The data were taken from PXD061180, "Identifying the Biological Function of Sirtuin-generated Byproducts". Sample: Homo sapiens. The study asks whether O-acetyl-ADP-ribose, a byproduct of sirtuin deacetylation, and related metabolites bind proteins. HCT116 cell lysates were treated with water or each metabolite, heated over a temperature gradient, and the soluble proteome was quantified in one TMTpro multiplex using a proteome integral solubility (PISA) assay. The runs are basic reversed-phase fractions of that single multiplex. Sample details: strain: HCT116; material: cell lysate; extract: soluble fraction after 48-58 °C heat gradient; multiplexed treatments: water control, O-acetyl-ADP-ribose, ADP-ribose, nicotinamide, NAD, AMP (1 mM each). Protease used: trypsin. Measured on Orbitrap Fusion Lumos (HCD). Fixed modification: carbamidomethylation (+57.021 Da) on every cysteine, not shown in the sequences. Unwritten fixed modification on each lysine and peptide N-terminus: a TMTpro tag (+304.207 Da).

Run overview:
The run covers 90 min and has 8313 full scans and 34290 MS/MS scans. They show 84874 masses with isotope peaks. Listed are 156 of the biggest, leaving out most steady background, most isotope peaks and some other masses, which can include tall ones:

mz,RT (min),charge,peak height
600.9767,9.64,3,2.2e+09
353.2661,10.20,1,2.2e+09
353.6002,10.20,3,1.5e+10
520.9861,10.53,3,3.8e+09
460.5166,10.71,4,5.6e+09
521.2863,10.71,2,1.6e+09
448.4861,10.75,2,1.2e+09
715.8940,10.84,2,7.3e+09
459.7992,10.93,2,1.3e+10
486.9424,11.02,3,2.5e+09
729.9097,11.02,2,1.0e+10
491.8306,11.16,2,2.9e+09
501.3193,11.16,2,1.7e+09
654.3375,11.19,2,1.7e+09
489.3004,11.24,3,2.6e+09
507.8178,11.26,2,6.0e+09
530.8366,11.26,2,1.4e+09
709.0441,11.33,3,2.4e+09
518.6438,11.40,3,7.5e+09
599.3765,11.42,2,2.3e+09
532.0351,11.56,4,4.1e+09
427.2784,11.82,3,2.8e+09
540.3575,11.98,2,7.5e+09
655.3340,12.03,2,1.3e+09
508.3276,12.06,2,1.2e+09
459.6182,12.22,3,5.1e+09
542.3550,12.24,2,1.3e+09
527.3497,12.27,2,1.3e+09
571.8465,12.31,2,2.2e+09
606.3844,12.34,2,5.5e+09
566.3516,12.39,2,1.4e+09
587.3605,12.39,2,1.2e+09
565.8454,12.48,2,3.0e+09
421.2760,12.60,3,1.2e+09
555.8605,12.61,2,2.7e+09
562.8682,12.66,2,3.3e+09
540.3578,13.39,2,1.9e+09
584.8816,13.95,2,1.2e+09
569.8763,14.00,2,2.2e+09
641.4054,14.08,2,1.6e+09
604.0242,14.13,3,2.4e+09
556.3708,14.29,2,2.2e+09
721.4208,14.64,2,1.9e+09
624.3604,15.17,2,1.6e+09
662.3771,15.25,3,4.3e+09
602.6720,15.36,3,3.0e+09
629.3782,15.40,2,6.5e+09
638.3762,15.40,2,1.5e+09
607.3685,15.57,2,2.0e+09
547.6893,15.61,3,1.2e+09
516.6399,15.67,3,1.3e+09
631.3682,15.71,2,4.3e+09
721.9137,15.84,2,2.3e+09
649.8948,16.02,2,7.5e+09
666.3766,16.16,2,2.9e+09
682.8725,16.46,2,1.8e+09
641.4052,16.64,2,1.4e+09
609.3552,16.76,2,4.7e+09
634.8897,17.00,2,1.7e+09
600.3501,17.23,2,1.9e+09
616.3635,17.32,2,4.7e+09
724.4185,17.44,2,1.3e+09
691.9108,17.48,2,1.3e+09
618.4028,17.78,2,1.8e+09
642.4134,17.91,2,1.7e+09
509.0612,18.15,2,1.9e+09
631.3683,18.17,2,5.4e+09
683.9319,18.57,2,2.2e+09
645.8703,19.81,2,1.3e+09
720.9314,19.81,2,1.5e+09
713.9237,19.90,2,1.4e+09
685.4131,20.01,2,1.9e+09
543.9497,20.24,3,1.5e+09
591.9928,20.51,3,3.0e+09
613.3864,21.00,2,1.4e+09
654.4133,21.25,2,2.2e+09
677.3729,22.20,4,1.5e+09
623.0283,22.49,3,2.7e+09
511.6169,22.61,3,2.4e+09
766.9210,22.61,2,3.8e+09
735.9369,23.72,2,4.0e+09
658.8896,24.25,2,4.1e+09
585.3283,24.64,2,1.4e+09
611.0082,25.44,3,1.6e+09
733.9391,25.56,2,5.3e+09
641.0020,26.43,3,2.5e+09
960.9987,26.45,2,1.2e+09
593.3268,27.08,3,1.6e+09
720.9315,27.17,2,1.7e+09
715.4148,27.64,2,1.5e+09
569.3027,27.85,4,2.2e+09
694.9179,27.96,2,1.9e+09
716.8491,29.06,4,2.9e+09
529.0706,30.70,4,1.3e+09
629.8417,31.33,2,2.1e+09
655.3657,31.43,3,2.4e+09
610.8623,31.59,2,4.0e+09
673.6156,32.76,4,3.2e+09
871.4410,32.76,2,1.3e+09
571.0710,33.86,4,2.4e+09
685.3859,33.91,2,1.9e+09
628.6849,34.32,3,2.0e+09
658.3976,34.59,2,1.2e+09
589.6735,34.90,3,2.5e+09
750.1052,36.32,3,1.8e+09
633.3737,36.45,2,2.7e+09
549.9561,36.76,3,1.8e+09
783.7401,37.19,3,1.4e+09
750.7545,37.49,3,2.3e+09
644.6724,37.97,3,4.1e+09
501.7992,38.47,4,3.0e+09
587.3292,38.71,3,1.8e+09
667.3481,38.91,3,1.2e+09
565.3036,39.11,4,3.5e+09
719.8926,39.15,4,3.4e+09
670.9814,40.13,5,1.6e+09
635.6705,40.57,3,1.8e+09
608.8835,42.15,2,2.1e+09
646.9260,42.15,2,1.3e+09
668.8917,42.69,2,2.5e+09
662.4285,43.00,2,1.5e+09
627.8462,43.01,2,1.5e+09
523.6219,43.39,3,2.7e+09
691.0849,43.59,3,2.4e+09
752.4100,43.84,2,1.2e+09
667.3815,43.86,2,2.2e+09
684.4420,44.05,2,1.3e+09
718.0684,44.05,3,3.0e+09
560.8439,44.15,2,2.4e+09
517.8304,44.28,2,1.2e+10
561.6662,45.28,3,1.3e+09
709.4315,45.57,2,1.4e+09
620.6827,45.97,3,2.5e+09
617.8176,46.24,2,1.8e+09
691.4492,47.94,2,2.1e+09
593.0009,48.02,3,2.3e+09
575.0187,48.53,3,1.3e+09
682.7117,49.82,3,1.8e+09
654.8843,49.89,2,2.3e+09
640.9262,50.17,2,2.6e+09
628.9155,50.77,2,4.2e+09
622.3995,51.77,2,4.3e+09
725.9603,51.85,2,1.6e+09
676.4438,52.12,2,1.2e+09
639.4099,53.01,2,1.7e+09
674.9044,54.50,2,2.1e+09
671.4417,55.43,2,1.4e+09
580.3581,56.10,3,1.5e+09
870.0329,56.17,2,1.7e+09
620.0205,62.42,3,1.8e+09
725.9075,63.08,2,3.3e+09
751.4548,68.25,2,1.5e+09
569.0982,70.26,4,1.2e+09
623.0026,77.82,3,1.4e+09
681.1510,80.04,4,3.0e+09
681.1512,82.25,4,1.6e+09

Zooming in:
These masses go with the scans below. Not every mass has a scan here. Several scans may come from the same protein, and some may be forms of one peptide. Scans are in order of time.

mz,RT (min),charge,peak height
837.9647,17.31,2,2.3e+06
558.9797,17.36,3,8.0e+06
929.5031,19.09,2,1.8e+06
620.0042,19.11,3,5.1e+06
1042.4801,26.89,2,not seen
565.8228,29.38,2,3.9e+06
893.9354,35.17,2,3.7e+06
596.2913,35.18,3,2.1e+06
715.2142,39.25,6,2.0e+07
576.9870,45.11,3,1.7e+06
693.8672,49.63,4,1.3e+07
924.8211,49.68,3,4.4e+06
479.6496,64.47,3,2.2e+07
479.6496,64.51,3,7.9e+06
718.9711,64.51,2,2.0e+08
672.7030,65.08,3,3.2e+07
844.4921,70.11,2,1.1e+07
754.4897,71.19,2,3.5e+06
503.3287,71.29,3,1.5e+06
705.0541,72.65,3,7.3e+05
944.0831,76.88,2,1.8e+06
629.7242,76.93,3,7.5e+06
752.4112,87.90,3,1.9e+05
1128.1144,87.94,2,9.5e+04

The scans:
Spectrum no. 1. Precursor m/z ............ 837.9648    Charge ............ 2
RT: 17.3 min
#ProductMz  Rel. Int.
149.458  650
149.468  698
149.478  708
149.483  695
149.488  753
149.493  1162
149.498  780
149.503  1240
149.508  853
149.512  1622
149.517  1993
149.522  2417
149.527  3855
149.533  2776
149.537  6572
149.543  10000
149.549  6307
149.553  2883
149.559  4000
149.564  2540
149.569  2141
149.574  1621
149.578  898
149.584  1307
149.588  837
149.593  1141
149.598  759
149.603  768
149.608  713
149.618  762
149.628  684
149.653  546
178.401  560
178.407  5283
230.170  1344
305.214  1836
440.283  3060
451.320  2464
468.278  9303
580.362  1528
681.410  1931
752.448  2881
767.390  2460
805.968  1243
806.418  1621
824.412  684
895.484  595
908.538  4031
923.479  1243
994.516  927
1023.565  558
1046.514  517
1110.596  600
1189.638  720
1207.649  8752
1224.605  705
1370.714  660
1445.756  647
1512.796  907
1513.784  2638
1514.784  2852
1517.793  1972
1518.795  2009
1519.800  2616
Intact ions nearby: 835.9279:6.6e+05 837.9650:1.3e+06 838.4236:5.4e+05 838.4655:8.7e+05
Assignments: 451.320: y1; 580.362: y2; 681.410: y3; 752.448: y4; 908.538: y6; 1023.565: y7; 1110.596: y8; 1207.649: y9; 468.278: b1; 767.390: b4; 824.412: b5; 923.479: b6; 994.516: b7; 1224.605: b9; 1189.638: y9-18; 440.283: a1; 895.484: a6; 305.214: intact tag
Putative peptide: YPSDGVATEK
Reliability: 99%
Protein: Transketolase (TKT, P29401)

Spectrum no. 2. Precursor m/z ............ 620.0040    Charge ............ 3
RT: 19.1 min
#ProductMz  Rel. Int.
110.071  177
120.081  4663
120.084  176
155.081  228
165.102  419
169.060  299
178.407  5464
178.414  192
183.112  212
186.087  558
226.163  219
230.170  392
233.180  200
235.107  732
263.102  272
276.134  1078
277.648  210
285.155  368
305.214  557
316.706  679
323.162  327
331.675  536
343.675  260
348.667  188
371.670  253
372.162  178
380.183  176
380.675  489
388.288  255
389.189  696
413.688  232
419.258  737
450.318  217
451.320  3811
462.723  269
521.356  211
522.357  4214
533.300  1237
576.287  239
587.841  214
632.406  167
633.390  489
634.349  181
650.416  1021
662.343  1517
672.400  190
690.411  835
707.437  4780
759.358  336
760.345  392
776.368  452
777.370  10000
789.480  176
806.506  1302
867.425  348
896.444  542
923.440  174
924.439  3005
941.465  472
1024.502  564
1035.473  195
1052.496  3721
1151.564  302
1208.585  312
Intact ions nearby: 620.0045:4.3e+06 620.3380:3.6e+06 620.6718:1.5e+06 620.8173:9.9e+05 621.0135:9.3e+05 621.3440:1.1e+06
Assignments: 451.320: y1; 226.163: y1^2; 522.357: y2; 650.416: y3; 707.437: y4; 806.506: y5; 419.258: b1; 533.300: b2; 662.343: b3; 777.370: b4; 924.439: b5; 1052.496: b6; 1151.564: b7; 1208.585: b8; 632.406: y3-18; 633.390: y3-17; 690.411: y4-17; 789.480: y5-17; 759.358: b4-18; 760.345: b4-17; 1035.473: b6-17; 634.349: a3; 896.444: a5; 1024.502: a6; 186.087: GQ internal; 235.107: DF-28 internal; 263.102: DF internal; 276.134: FQ internal; 285.155: QVG internal; 120.081: imm(F); 305.214: intact tag
Putative peptide: NNEDFQVGQAK
Reliability: 99%
Protein: Transketolase (TKT, P29401)

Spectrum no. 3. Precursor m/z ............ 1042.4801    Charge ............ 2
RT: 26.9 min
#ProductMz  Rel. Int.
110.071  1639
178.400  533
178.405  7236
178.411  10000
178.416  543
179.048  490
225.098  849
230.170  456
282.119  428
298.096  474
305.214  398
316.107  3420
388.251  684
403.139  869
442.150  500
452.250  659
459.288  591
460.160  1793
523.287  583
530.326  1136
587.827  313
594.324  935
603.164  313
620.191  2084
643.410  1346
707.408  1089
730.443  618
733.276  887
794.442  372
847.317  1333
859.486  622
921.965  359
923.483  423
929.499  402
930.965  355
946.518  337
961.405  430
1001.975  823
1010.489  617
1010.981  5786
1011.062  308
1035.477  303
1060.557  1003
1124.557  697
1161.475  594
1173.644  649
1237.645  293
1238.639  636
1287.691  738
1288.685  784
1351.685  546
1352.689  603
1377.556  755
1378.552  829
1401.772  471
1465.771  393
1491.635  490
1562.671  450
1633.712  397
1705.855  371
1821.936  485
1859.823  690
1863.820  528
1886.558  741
Assignments: 179.048: y1; 316.107: y2; 403.139: y3; 460.160: y4; 620.191: y5; 733.276: y6; 847.317: y7; 1161.475: y10; 1377.556: y12; 452.250: b1; 523.287: b2; 594.324: b3; 707.408: b4; 794.442: b5; 923.483: b6; 1124.557: b8; 1237.645: b9; 1351.685: b10; 298.096: y2-18; 442.150: y4-18; 459.288: b2-64; 530.326: b3-64; 643.410: b4-64; 730.443: b5-64; 859.486: b6-64; 946.518: b7-64; 1060.557: b8-64; 1173.644: b9-64; 1287.691: b10-64; 282.119: GSH internal; 110.071: imm(H); 305.214: intact tag; 1288.685: b10-64 iso1; 1352.689: b10 iso1; 1378.552: y12 iso1
Putative peptide: M[+15.9949]AAISESNINLCGSHC
Reliability: 99%
Protein: Transketolase (TKT, P29401)

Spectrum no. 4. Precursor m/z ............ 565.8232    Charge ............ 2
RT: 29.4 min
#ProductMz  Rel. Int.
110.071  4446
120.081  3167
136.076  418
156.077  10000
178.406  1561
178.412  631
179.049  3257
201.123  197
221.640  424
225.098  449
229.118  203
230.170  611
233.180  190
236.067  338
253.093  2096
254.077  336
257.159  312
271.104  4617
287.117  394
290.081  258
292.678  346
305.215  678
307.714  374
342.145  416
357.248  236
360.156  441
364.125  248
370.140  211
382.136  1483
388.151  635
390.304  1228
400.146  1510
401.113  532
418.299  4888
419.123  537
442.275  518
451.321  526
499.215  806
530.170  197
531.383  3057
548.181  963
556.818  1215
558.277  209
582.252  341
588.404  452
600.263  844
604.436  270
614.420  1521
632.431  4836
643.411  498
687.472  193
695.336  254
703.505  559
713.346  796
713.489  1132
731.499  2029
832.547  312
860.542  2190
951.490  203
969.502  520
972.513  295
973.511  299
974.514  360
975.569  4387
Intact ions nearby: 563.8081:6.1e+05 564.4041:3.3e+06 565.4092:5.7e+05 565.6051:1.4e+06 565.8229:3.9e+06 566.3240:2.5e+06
Assignments: 156.077: y1; 271.104: y2; 400.146: y3; 499.215: y4; 600.263: y5; 713.346: y6; 418.299: b1; 531.383: b2; 632.431: b3; 731.499: b4; 860.542: b5; 975.569: b6; 253.093: y2-18; 382.136: y3-18; 582.252: y5-18; 695.336: y6-18; 614.420: b3-18; 713.489: b4-18; 390.304: a1; 604.436: a3; 703.505: a4; 832.547: a5; 556.818: prec-18^2; 201.123: TV internal; 229.118: VE internal; 110.071: imm(H); 305.215: intact tag
Putative peptide: ILTVEDH
Reliability: 98%
Protein: Transketolase (TKT, P29401) (or a close relative)

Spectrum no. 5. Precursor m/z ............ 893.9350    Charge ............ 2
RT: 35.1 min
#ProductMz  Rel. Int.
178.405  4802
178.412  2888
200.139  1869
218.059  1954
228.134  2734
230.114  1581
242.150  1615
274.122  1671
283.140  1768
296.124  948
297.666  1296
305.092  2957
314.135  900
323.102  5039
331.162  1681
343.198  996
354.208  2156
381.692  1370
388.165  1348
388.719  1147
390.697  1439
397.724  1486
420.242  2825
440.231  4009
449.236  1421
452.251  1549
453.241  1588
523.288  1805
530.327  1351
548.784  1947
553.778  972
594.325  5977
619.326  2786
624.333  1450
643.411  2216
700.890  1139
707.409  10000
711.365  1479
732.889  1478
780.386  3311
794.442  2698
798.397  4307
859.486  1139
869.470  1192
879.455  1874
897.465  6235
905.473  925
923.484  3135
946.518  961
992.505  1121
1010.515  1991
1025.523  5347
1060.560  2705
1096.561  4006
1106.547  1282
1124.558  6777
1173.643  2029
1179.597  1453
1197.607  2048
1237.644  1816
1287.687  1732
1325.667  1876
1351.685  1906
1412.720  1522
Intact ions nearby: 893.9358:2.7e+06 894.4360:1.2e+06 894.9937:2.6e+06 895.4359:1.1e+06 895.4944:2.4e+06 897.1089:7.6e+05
Against scan 3, the neutral mass is about 297.09 Da lighter. The peaks in common include that scan's b2, b3, b4, b5, b6, b8, b9 and b10. Moved by the same mass: that scan's y5 to 323.102 (y3 here).
Assignments: 323.102: y3; 452.251: b1; 523.288: b2; 594.325: b3; 707.409: b4; 794.442: b5; 923.484: b6; 1010.515: b7; 1124.558: b8; 1237.644: b9; 1351.685: b10; 305.092: y3-18; 530.327: b3-64; 643.411: b4-64; 859.486: b6-64; 905.473: b6-18; 946.518: b7-64; 992.505: b7-18; 1060.560: b8-64; 1106.547: b8-18; 1173.643: b9-64; 1287.687: b10-64; 1096.561: a8; 343.198: AAIS internal; 388.165: NLC internal
Putative peptide: M[+15.9949]AAISESNINLCGS
Reliability: 99%
Protein: Transketolase (TKT, P29401)

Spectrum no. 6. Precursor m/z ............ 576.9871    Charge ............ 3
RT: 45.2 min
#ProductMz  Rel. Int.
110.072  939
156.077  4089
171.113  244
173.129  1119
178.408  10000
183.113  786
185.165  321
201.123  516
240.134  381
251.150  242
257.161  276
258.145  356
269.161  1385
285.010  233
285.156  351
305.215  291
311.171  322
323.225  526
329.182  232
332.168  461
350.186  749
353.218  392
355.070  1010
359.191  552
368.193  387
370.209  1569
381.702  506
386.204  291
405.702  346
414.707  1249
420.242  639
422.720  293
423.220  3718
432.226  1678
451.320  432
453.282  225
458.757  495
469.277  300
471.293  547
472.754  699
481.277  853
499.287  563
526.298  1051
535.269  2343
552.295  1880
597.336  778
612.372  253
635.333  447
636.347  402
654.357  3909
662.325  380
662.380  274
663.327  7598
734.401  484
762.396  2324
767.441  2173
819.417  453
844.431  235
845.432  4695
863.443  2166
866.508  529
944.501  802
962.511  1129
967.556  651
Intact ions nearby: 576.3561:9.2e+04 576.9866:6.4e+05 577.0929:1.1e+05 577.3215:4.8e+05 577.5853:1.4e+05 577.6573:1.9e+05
Assignments: 156.077: y1; 269.161: y2; 370.209: y3; 469.277: y4; 526.298: y5; 597.336: y6; 654.357: y7; 767.441: y8; 866.508: y9; 967.556: y10; 420.242: b1; 535.269: b2; 663.327: b3; 762.396: b4; 863.443: b5; 962.511: b6; 251.150: y2-18; 636.347: y7-18; 845.432: b5-18; 944.501: b6-18; 635.333: a3; 734.401: a4; 171.113: IG internal; 173.129: VT-28 internal; 183.113: VT-18 internal; 201.123: VT internal; 240.134: GVT-18 internal; 258.145: GVT internal; 285.156: GAGV internal; 311.171: QVT-18 internal; 329.182: QVT internal; 110.072: imm(H); 305.215: intact tag
Putative peptide: DDQVTVIGAGVTLH
Reliability: 99%
Protein: Transketolase (TKT, P29401)

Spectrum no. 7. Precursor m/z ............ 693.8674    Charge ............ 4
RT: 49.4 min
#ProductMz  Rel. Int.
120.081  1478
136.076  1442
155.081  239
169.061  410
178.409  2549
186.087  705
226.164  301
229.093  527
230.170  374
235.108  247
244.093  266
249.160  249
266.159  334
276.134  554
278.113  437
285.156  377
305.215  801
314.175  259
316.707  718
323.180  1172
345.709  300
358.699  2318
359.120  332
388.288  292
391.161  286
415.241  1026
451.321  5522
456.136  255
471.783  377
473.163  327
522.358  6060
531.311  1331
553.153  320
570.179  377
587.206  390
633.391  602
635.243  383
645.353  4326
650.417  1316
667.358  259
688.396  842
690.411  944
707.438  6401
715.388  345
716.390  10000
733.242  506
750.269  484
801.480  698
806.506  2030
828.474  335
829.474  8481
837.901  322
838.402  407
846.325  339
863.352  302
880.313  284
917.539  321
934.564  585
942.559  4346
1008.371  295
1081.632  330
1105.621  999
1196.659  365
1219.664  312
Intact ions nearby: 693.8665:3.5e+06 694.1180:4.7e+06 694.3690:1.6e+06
Against scan 2, this peptide measures about 914.45 Da heavier. Recurring here: that scan's y1, y1^2, y2, y3, y4 and y5.
Assignments: 451.321: y1; 226.164: y1^2; 522.358: y2; 650.417: y3; 707.438: y4; 806.506: y5; 934.564: y6; 1081.632: y7; 1196.659: y8; 531.311: b2; 645.353: b3; 716.390: b4; 829.474: b5; 942.559: b6; 1105.621: b7; 1219.664: b8; 633.391: y3-17; 690.411: y4-17; 345.709: y4-17^2; 917.539: y6-17; 688.396: a4; 801.480: a5; 186.087: NA internal; 229.093: NN internal; 244.093: EN internal; 276.134: FQ internal; 278.113: YN internal; 285.156: QVG internal; 359.120: NED internal; 391.161: DFQ internal; 473.163: NNED internal; 120.081: imm(F); 136.076: imm(Y); 305.215: intact tag
Putative peptide: PENAIIYNNNEDFQVGQAK
Reliability: 99%
Protein: Transketolase (TKT, P29401)

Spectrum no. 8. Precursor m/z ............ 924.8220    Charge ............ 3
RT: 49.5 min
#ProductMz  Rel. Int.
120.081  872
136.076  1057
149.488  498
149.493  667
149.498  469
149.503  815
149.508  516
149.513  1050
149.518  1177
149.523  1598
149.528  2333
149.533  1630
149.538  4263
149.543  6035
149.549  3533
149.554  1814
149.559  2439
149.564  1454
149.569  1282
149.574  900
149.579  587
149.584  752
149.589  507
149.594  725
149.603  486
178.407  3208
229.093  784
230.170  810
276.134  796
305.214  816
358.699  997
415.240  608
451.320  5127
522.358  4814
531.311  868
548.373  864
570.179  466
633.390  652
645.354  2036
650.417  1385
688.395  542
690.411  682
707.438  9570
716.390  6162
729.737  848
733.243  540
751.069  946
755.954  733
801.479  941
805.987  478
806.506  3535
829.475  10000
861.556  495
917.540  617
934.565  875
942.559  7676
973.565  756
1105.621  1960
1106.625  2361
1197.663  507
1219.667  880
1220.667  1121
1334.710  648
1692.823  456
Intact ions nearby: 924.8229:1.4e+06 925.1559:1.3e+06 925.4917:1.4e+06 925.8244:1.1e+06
Same neutral mass as scan 7, in a different charge state and at about the same time. The peaks in common include scan 7's b7, b8, y1, y2, y3, y4, y5 and y6.
Assignments: 451.320: y1; 522.358: y2; 650.417: y3; 707.438: y4; 806.506: y5; 934.565: y6; 531.311: b2; 645.354: b3; 716.390: b4; 829.475: b5; 942.559: b6; 1105.621: b7; 1219.667: b8; 633.390: y3-17; 690.411: y4-17; 917.540: y6-17; 688.395: a4; 801.479: a5; 229.093: NN internal; 276.134: FQ internal; 120.081: imm(F); 136.076: imm(Y); 305.214: intact tag; 1106.625: b7 iso1; 1220.667: b8 iso1
Putative peptide: PENAIIYNNNEDFQVGQAK
Reliability: 99%
Protein: Transketolase (TKT, P29401)

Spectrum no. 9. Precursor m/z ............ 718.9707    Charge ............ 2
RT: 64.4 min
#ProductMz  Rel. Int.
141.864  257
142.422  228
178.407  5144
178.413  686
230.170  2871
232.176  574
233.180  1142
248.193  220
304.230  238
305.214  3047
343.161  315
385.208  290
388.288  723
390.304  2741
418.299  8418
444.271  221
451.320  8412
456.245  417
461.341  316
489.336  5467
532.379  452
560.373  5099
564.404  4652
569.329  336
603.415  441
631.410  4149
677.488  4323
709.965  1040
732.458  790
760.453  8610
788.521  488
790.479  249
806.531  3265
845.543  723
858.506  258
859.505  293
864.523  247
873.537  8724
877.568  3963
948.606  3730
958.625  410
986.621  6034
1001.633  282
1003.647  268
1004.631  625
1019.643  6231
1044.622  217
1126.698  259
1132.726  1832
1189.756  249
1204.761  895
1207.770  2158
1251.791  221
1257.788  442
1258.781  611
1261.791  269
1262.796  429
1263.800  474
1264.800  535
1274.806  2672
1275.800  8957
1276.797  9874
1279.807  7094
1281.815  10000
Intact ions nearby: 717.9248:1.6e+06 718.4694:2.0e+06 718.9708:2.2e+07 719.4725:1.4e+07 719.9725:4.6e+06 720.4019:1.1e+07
Assignments: 451.320: y1; 564.404: y2; 677.488: y3; 806.531: y4; 877.568: y5; 948.606: y6; 1019.643: y7; 418.299: b1; 489.336: b2; 560.373: b3; 631.410: b4; 760.453: b5; 873.537: b6; 986.621: b7; 788.521: y4-18; 1001.633: y7-18; 390.304: a1; 461.341: a2; 532.379: a3; 603.415: a4; 732.458: a5; 845.543: a6; 958.625: a7; 709.965: prec-18^2; 343.161: AAAE internal; 385.208: AAEL internal; 305.214: intact tag
Putative peptide: LAAAELLK
Reliability: 99%
Protein: Transketolase (TKT, P29401)

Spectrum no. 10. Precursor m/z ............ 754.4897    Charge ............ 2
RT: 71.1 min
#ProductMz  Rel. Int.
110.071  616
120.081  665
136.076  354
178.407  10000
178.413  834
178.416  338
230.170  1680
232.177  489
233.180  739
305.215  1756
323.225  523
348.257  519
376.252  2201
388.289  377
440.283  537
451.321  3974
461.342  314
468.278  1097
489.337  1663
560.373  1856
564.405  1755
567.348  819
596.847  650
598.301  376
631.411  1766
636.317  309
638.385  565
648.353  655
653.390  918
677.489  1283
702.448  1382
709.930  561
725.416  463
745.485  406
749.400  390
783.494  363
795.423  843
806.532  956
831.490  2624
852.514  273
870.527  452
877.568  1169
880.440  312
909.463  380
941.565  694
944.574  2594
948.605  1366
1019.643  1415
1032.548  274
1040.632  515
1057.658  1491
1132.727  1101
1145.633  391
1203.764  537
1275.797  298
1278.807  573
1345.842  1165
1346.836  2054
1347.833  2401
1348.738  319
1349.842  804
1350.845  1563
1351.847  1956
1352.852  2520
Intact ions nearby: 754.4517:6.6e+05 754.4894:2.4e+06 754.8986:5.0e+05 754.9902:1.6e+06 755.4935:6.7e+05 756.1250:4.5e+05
Against scan 9, the neutral mass is about 71.04 Da heavier. Shared peaks include that scan's y1, y2, y3, y4, y5, y6 and y7. Moved by the same mass: that scan's b1 to 489.337 (b2 here), b2 to 560.373 (b3 here), b3 to 631.411 (b4 here), b4 to 702.448 (b5 here), b5 to 831.490 (b6 here).
Assignments: 451.321: y1; 564.405: y2; 677.489: y3; 806.532: y4; 877.568: y5; 948.605: y6; 1019.643: y7; 1132.727: y8; 376.252: b1; 489.337: b2; 560.373: b3; 631.411: b4; 702.448: b5; 831.490: b6; 944.574: b7; 1057.658: b8; 348.257: a1; 461.342: a2; 745.485: prec-18^2; 305.215: intact tag
Putative peptide: ALAAAELLK
Reliability: 99%
Protein: Transketolase (TKT, P29401)

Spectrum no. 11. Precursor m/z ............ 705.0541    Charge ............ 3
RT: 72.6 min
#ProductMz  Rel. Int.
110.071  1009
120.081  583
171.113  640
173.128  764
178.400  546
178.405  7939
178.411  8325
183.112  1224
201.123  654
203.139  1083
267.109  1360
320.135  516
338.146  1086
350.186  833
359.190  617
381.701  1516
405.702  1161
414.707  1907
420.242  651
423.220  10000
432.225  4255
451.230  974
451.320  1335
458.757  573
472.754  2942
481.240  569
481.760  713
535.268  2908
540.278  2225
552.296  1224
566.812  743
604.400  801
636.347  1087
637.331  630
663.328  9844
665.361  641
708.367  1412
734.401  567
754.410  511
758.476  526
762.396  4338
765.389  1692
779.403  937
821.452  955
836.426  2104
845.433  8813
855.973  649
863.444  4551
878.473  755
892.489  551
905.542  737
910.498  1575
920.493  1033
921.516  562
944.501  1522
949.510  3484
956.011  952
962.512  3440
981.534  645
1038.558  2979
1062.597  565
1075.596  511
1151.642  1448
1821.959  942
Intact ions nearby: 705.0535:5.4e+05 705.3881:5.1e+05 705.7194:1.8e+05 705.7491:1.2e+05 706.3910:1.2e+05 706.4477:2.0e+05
Relative to scan 6, this peptide measures about 384.20 Da heavier. Recurring here: that scan's b1, b2, b3, b4, b5 and b6. Moved by the same mass: scan 6's y1 to 540.278 (y5 here), y3 to 754.410 (y7 here), y5 to 910.498 (y9 here), y6 to 981.534 (y10 here), y7 to 1038.558 (y11 here).
Assignments: 203.139: y2; 540.278: y5; 754.410: y7; 910.498: y9; 981.534: y10; 1038.558: y11; 1151.642: y12; 420.242: b1; 535.268: b2; 663.328: b3; 762.396: b4; 863.444: b5; 962.512: b6; 1075.596: b7; 855.973: b14^2; 920.493: b15^2; 956.011: b16^2; 892.489: y9-18; 845.433: b5-18; 944.501: b6-18; 1821.959: b15-18; 734.401: a4; 171.113: IG internal; 173.128: VT-28 internal; 183.112: VT-18 internal; 201.123: VT internal; 267.109: HE internal; 320.135: HEA-18 internal; 338.146: HEA internal; 451.230: LHEA internal; 481.240: TLHE internal; 110.071: imm(H)
Putative peptide: DDQVTVIGAGVTLHEALA
Reliability: 99%
Protein: Transketolase (TKT, P29401)

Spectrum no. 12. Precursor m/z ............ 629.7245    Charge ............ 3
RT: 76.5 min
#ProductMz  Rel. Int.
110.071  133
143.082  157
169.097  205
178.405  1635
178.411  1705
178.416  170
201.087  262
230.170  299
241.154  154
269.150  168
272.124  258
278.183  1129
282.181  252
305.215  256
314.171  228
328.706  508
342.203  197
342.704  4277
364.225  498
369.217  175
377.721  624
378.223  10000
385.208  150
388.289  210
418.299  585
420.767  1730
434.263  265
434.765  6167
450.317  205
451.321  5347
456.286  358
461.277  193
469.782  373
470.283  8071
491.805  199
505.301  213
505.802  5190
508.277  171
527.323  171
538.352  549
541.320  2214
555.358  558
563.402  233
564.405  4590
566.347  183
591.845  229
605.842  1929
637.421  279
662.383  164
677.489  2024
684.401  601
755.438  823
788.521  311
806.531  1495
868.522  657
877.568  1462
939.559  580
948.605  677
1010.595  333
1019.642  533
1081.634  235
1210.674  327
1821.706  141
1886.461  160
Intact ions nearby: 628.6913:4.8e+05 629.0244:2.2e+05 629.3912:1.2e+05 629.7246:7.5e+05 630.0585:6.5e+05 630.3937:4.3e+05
Relative to scan 10, this peptide measures about 379.19 Da heavier. Recurring here: that scan's y1, y2, y3, y4, y5, y6 and y7. Moved by the same mass: scan 10's b1 to 755.438 (b4 here), b2 to 868.522 (b5 here), b3 to 939.559 (b6 here), b4 to 1010.595 (b7 here), b5 to 1081.634 (b8 here).
Assignments: 451.321: y1; 564.405: y2; 677.489: y3; 806.531: y4; 877.568: y5; 948.605: y6; 1019.642: y7; 418.299: b1; 555.358: b2; 278.183: b2^2; 684.401: b3; 342.704: b3^2; 755.438: b4; 378.223: b4^2; 868.522: b5; 434.765: b5^2; 939.559: b6; 470.283: b6^2; 1010.595: b7; 505.802: b7^2; 1081.634: b8; 541.320: b8^2; 1210.674: b9; 605.842: b9^2; 662.383: b10^2; 788.521: y4-18; 369.217: b4-18^2; 461.277: b6-18^2; 143.082: AA internal; 201.087: EA internal; 272.124: AAE internal; 314.171: EAL internal; 385.208: EALA internal; 110.071: imm(H); 305.215: intact tag
Putative peptide: LHEALAAAELLK
Reliability: 99%
Protein: Transketolase (TKT, P29401)

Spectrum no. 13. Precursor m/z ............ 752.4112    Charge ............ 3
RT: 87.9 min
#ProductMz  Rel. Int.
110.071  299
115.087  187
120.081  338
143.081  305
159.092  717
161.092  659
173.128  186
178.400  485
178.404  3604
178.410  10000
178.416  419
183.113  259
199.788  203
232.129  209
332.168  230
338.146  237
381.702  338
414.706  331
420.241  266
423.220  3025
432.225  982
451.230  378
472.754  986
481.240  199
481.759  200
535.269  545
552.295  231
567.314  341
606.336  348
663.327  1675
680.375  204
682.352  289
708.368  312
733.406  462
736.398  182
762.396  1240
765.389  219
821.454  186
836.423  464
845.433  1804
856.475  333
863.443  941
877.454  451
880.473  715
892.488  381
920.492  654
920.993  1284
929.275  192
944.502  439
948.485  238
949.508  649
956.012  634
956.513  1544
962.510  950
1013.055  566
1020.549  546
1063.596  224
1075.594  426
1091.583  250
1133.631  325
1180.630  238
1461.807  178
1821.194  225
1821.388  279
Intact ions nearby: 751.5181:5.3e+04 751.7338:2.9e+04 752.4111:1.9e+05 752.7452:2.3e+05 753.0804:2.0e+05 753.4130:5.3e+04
Relative to scan 11, this peptide measures about 142.07 Da heavier. The peaks in common include scan 11's b2, b3, b4, b5, b6, b7, b15^2 and b16^2. Moved by the same mass: scan 11's y5 to 682.352 (y7 here), y11 to 1180.630 (y13 here).
Assignments: 161.092: y2; 232.129: y3; 682.352: y7; 1180.630: y13; 420.241: b1; 535.269: b2; 663.327: b3; 762.396: b4; 863.443: b5; 962.510: b6; 1075.594: b7; 920.492: b15^2; 956.012: b16^2; 143.081: y2-18; 845.433: b5-18; 944.502: b6-18; 338.146: HEA internal; 451.230: LHEA internal; 481.240: TLHE internal; 110.071: imm(H); 920.993: b15^2 iso1
Putative peptide: DDQVTVIGAGVTLHEALAAA
Reliability: 99%
Protein: Transketolase (TKT, P29401)

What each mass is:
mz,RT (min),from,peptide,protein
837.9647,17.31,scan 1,YPSDGVATEK,TKT
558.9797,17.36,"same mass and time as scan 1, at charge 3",YPSDGVATEK,TKT
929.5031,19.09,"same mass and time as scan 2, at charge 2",NNEDFQVGQAK,TKT
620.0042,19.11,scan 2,NNEDFQVGQAK,TKT
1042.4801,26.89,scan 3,M[+15.9949]AAISESNINLCGSHC,TKT
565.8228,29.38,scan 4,ILTVEDH,TKT (or a close relative)
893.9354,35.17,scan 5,M[+15.9949]AAISESNINLCGS,TKT
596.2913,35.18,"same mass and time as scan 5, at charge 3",M[+15.9949]AAISESNINLCGS,TKT
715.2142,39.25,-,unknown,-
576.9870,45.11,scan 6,DDQVTVIGAGVTLH,TKT
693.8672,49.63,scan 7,PENAIIYNNNEDFQVGQAK,TKT
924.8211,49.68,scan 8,PENAIIYNNNEDFQVGQAK,TKT
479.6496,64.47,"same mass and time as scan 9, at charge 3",LAAAELLK,TKT
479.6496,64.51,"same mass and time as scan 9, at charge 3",LAAAELLK,TKT
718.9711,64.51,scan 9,LAAAELLK,TKT
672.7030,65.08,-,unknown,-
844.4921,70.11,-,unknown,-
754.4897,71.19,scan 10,ALAAAELLK,TKT
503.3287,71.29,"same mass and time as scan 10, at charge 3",ALAAAELLK,TKT
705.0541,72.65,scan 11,DDQVTVIGAGVTLHEALA,TKT
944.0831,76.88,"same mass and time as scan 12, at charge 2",LHEALAAAELLK,TKT
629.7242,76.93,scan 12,LHEALAAAELLK,TKT
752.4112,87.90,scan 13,DDQVTVIGAGVTLHEALAAA,TKT
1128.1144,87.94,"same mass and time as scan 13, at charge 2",DDQVTVIGAGVTLHEALAAA,TKT

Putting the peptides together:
- Scans 1, 2, 3, 4, 5, 6, 7, 8, 9, 10, 11, 12 and 13: 12 peptides of Transketolase (TKT, P29401). These scans cover residues 402-417, 447-456, 475-493, 500-523 and 556-562 of its 623 residues. 1 of the peptides could also come from a close relative.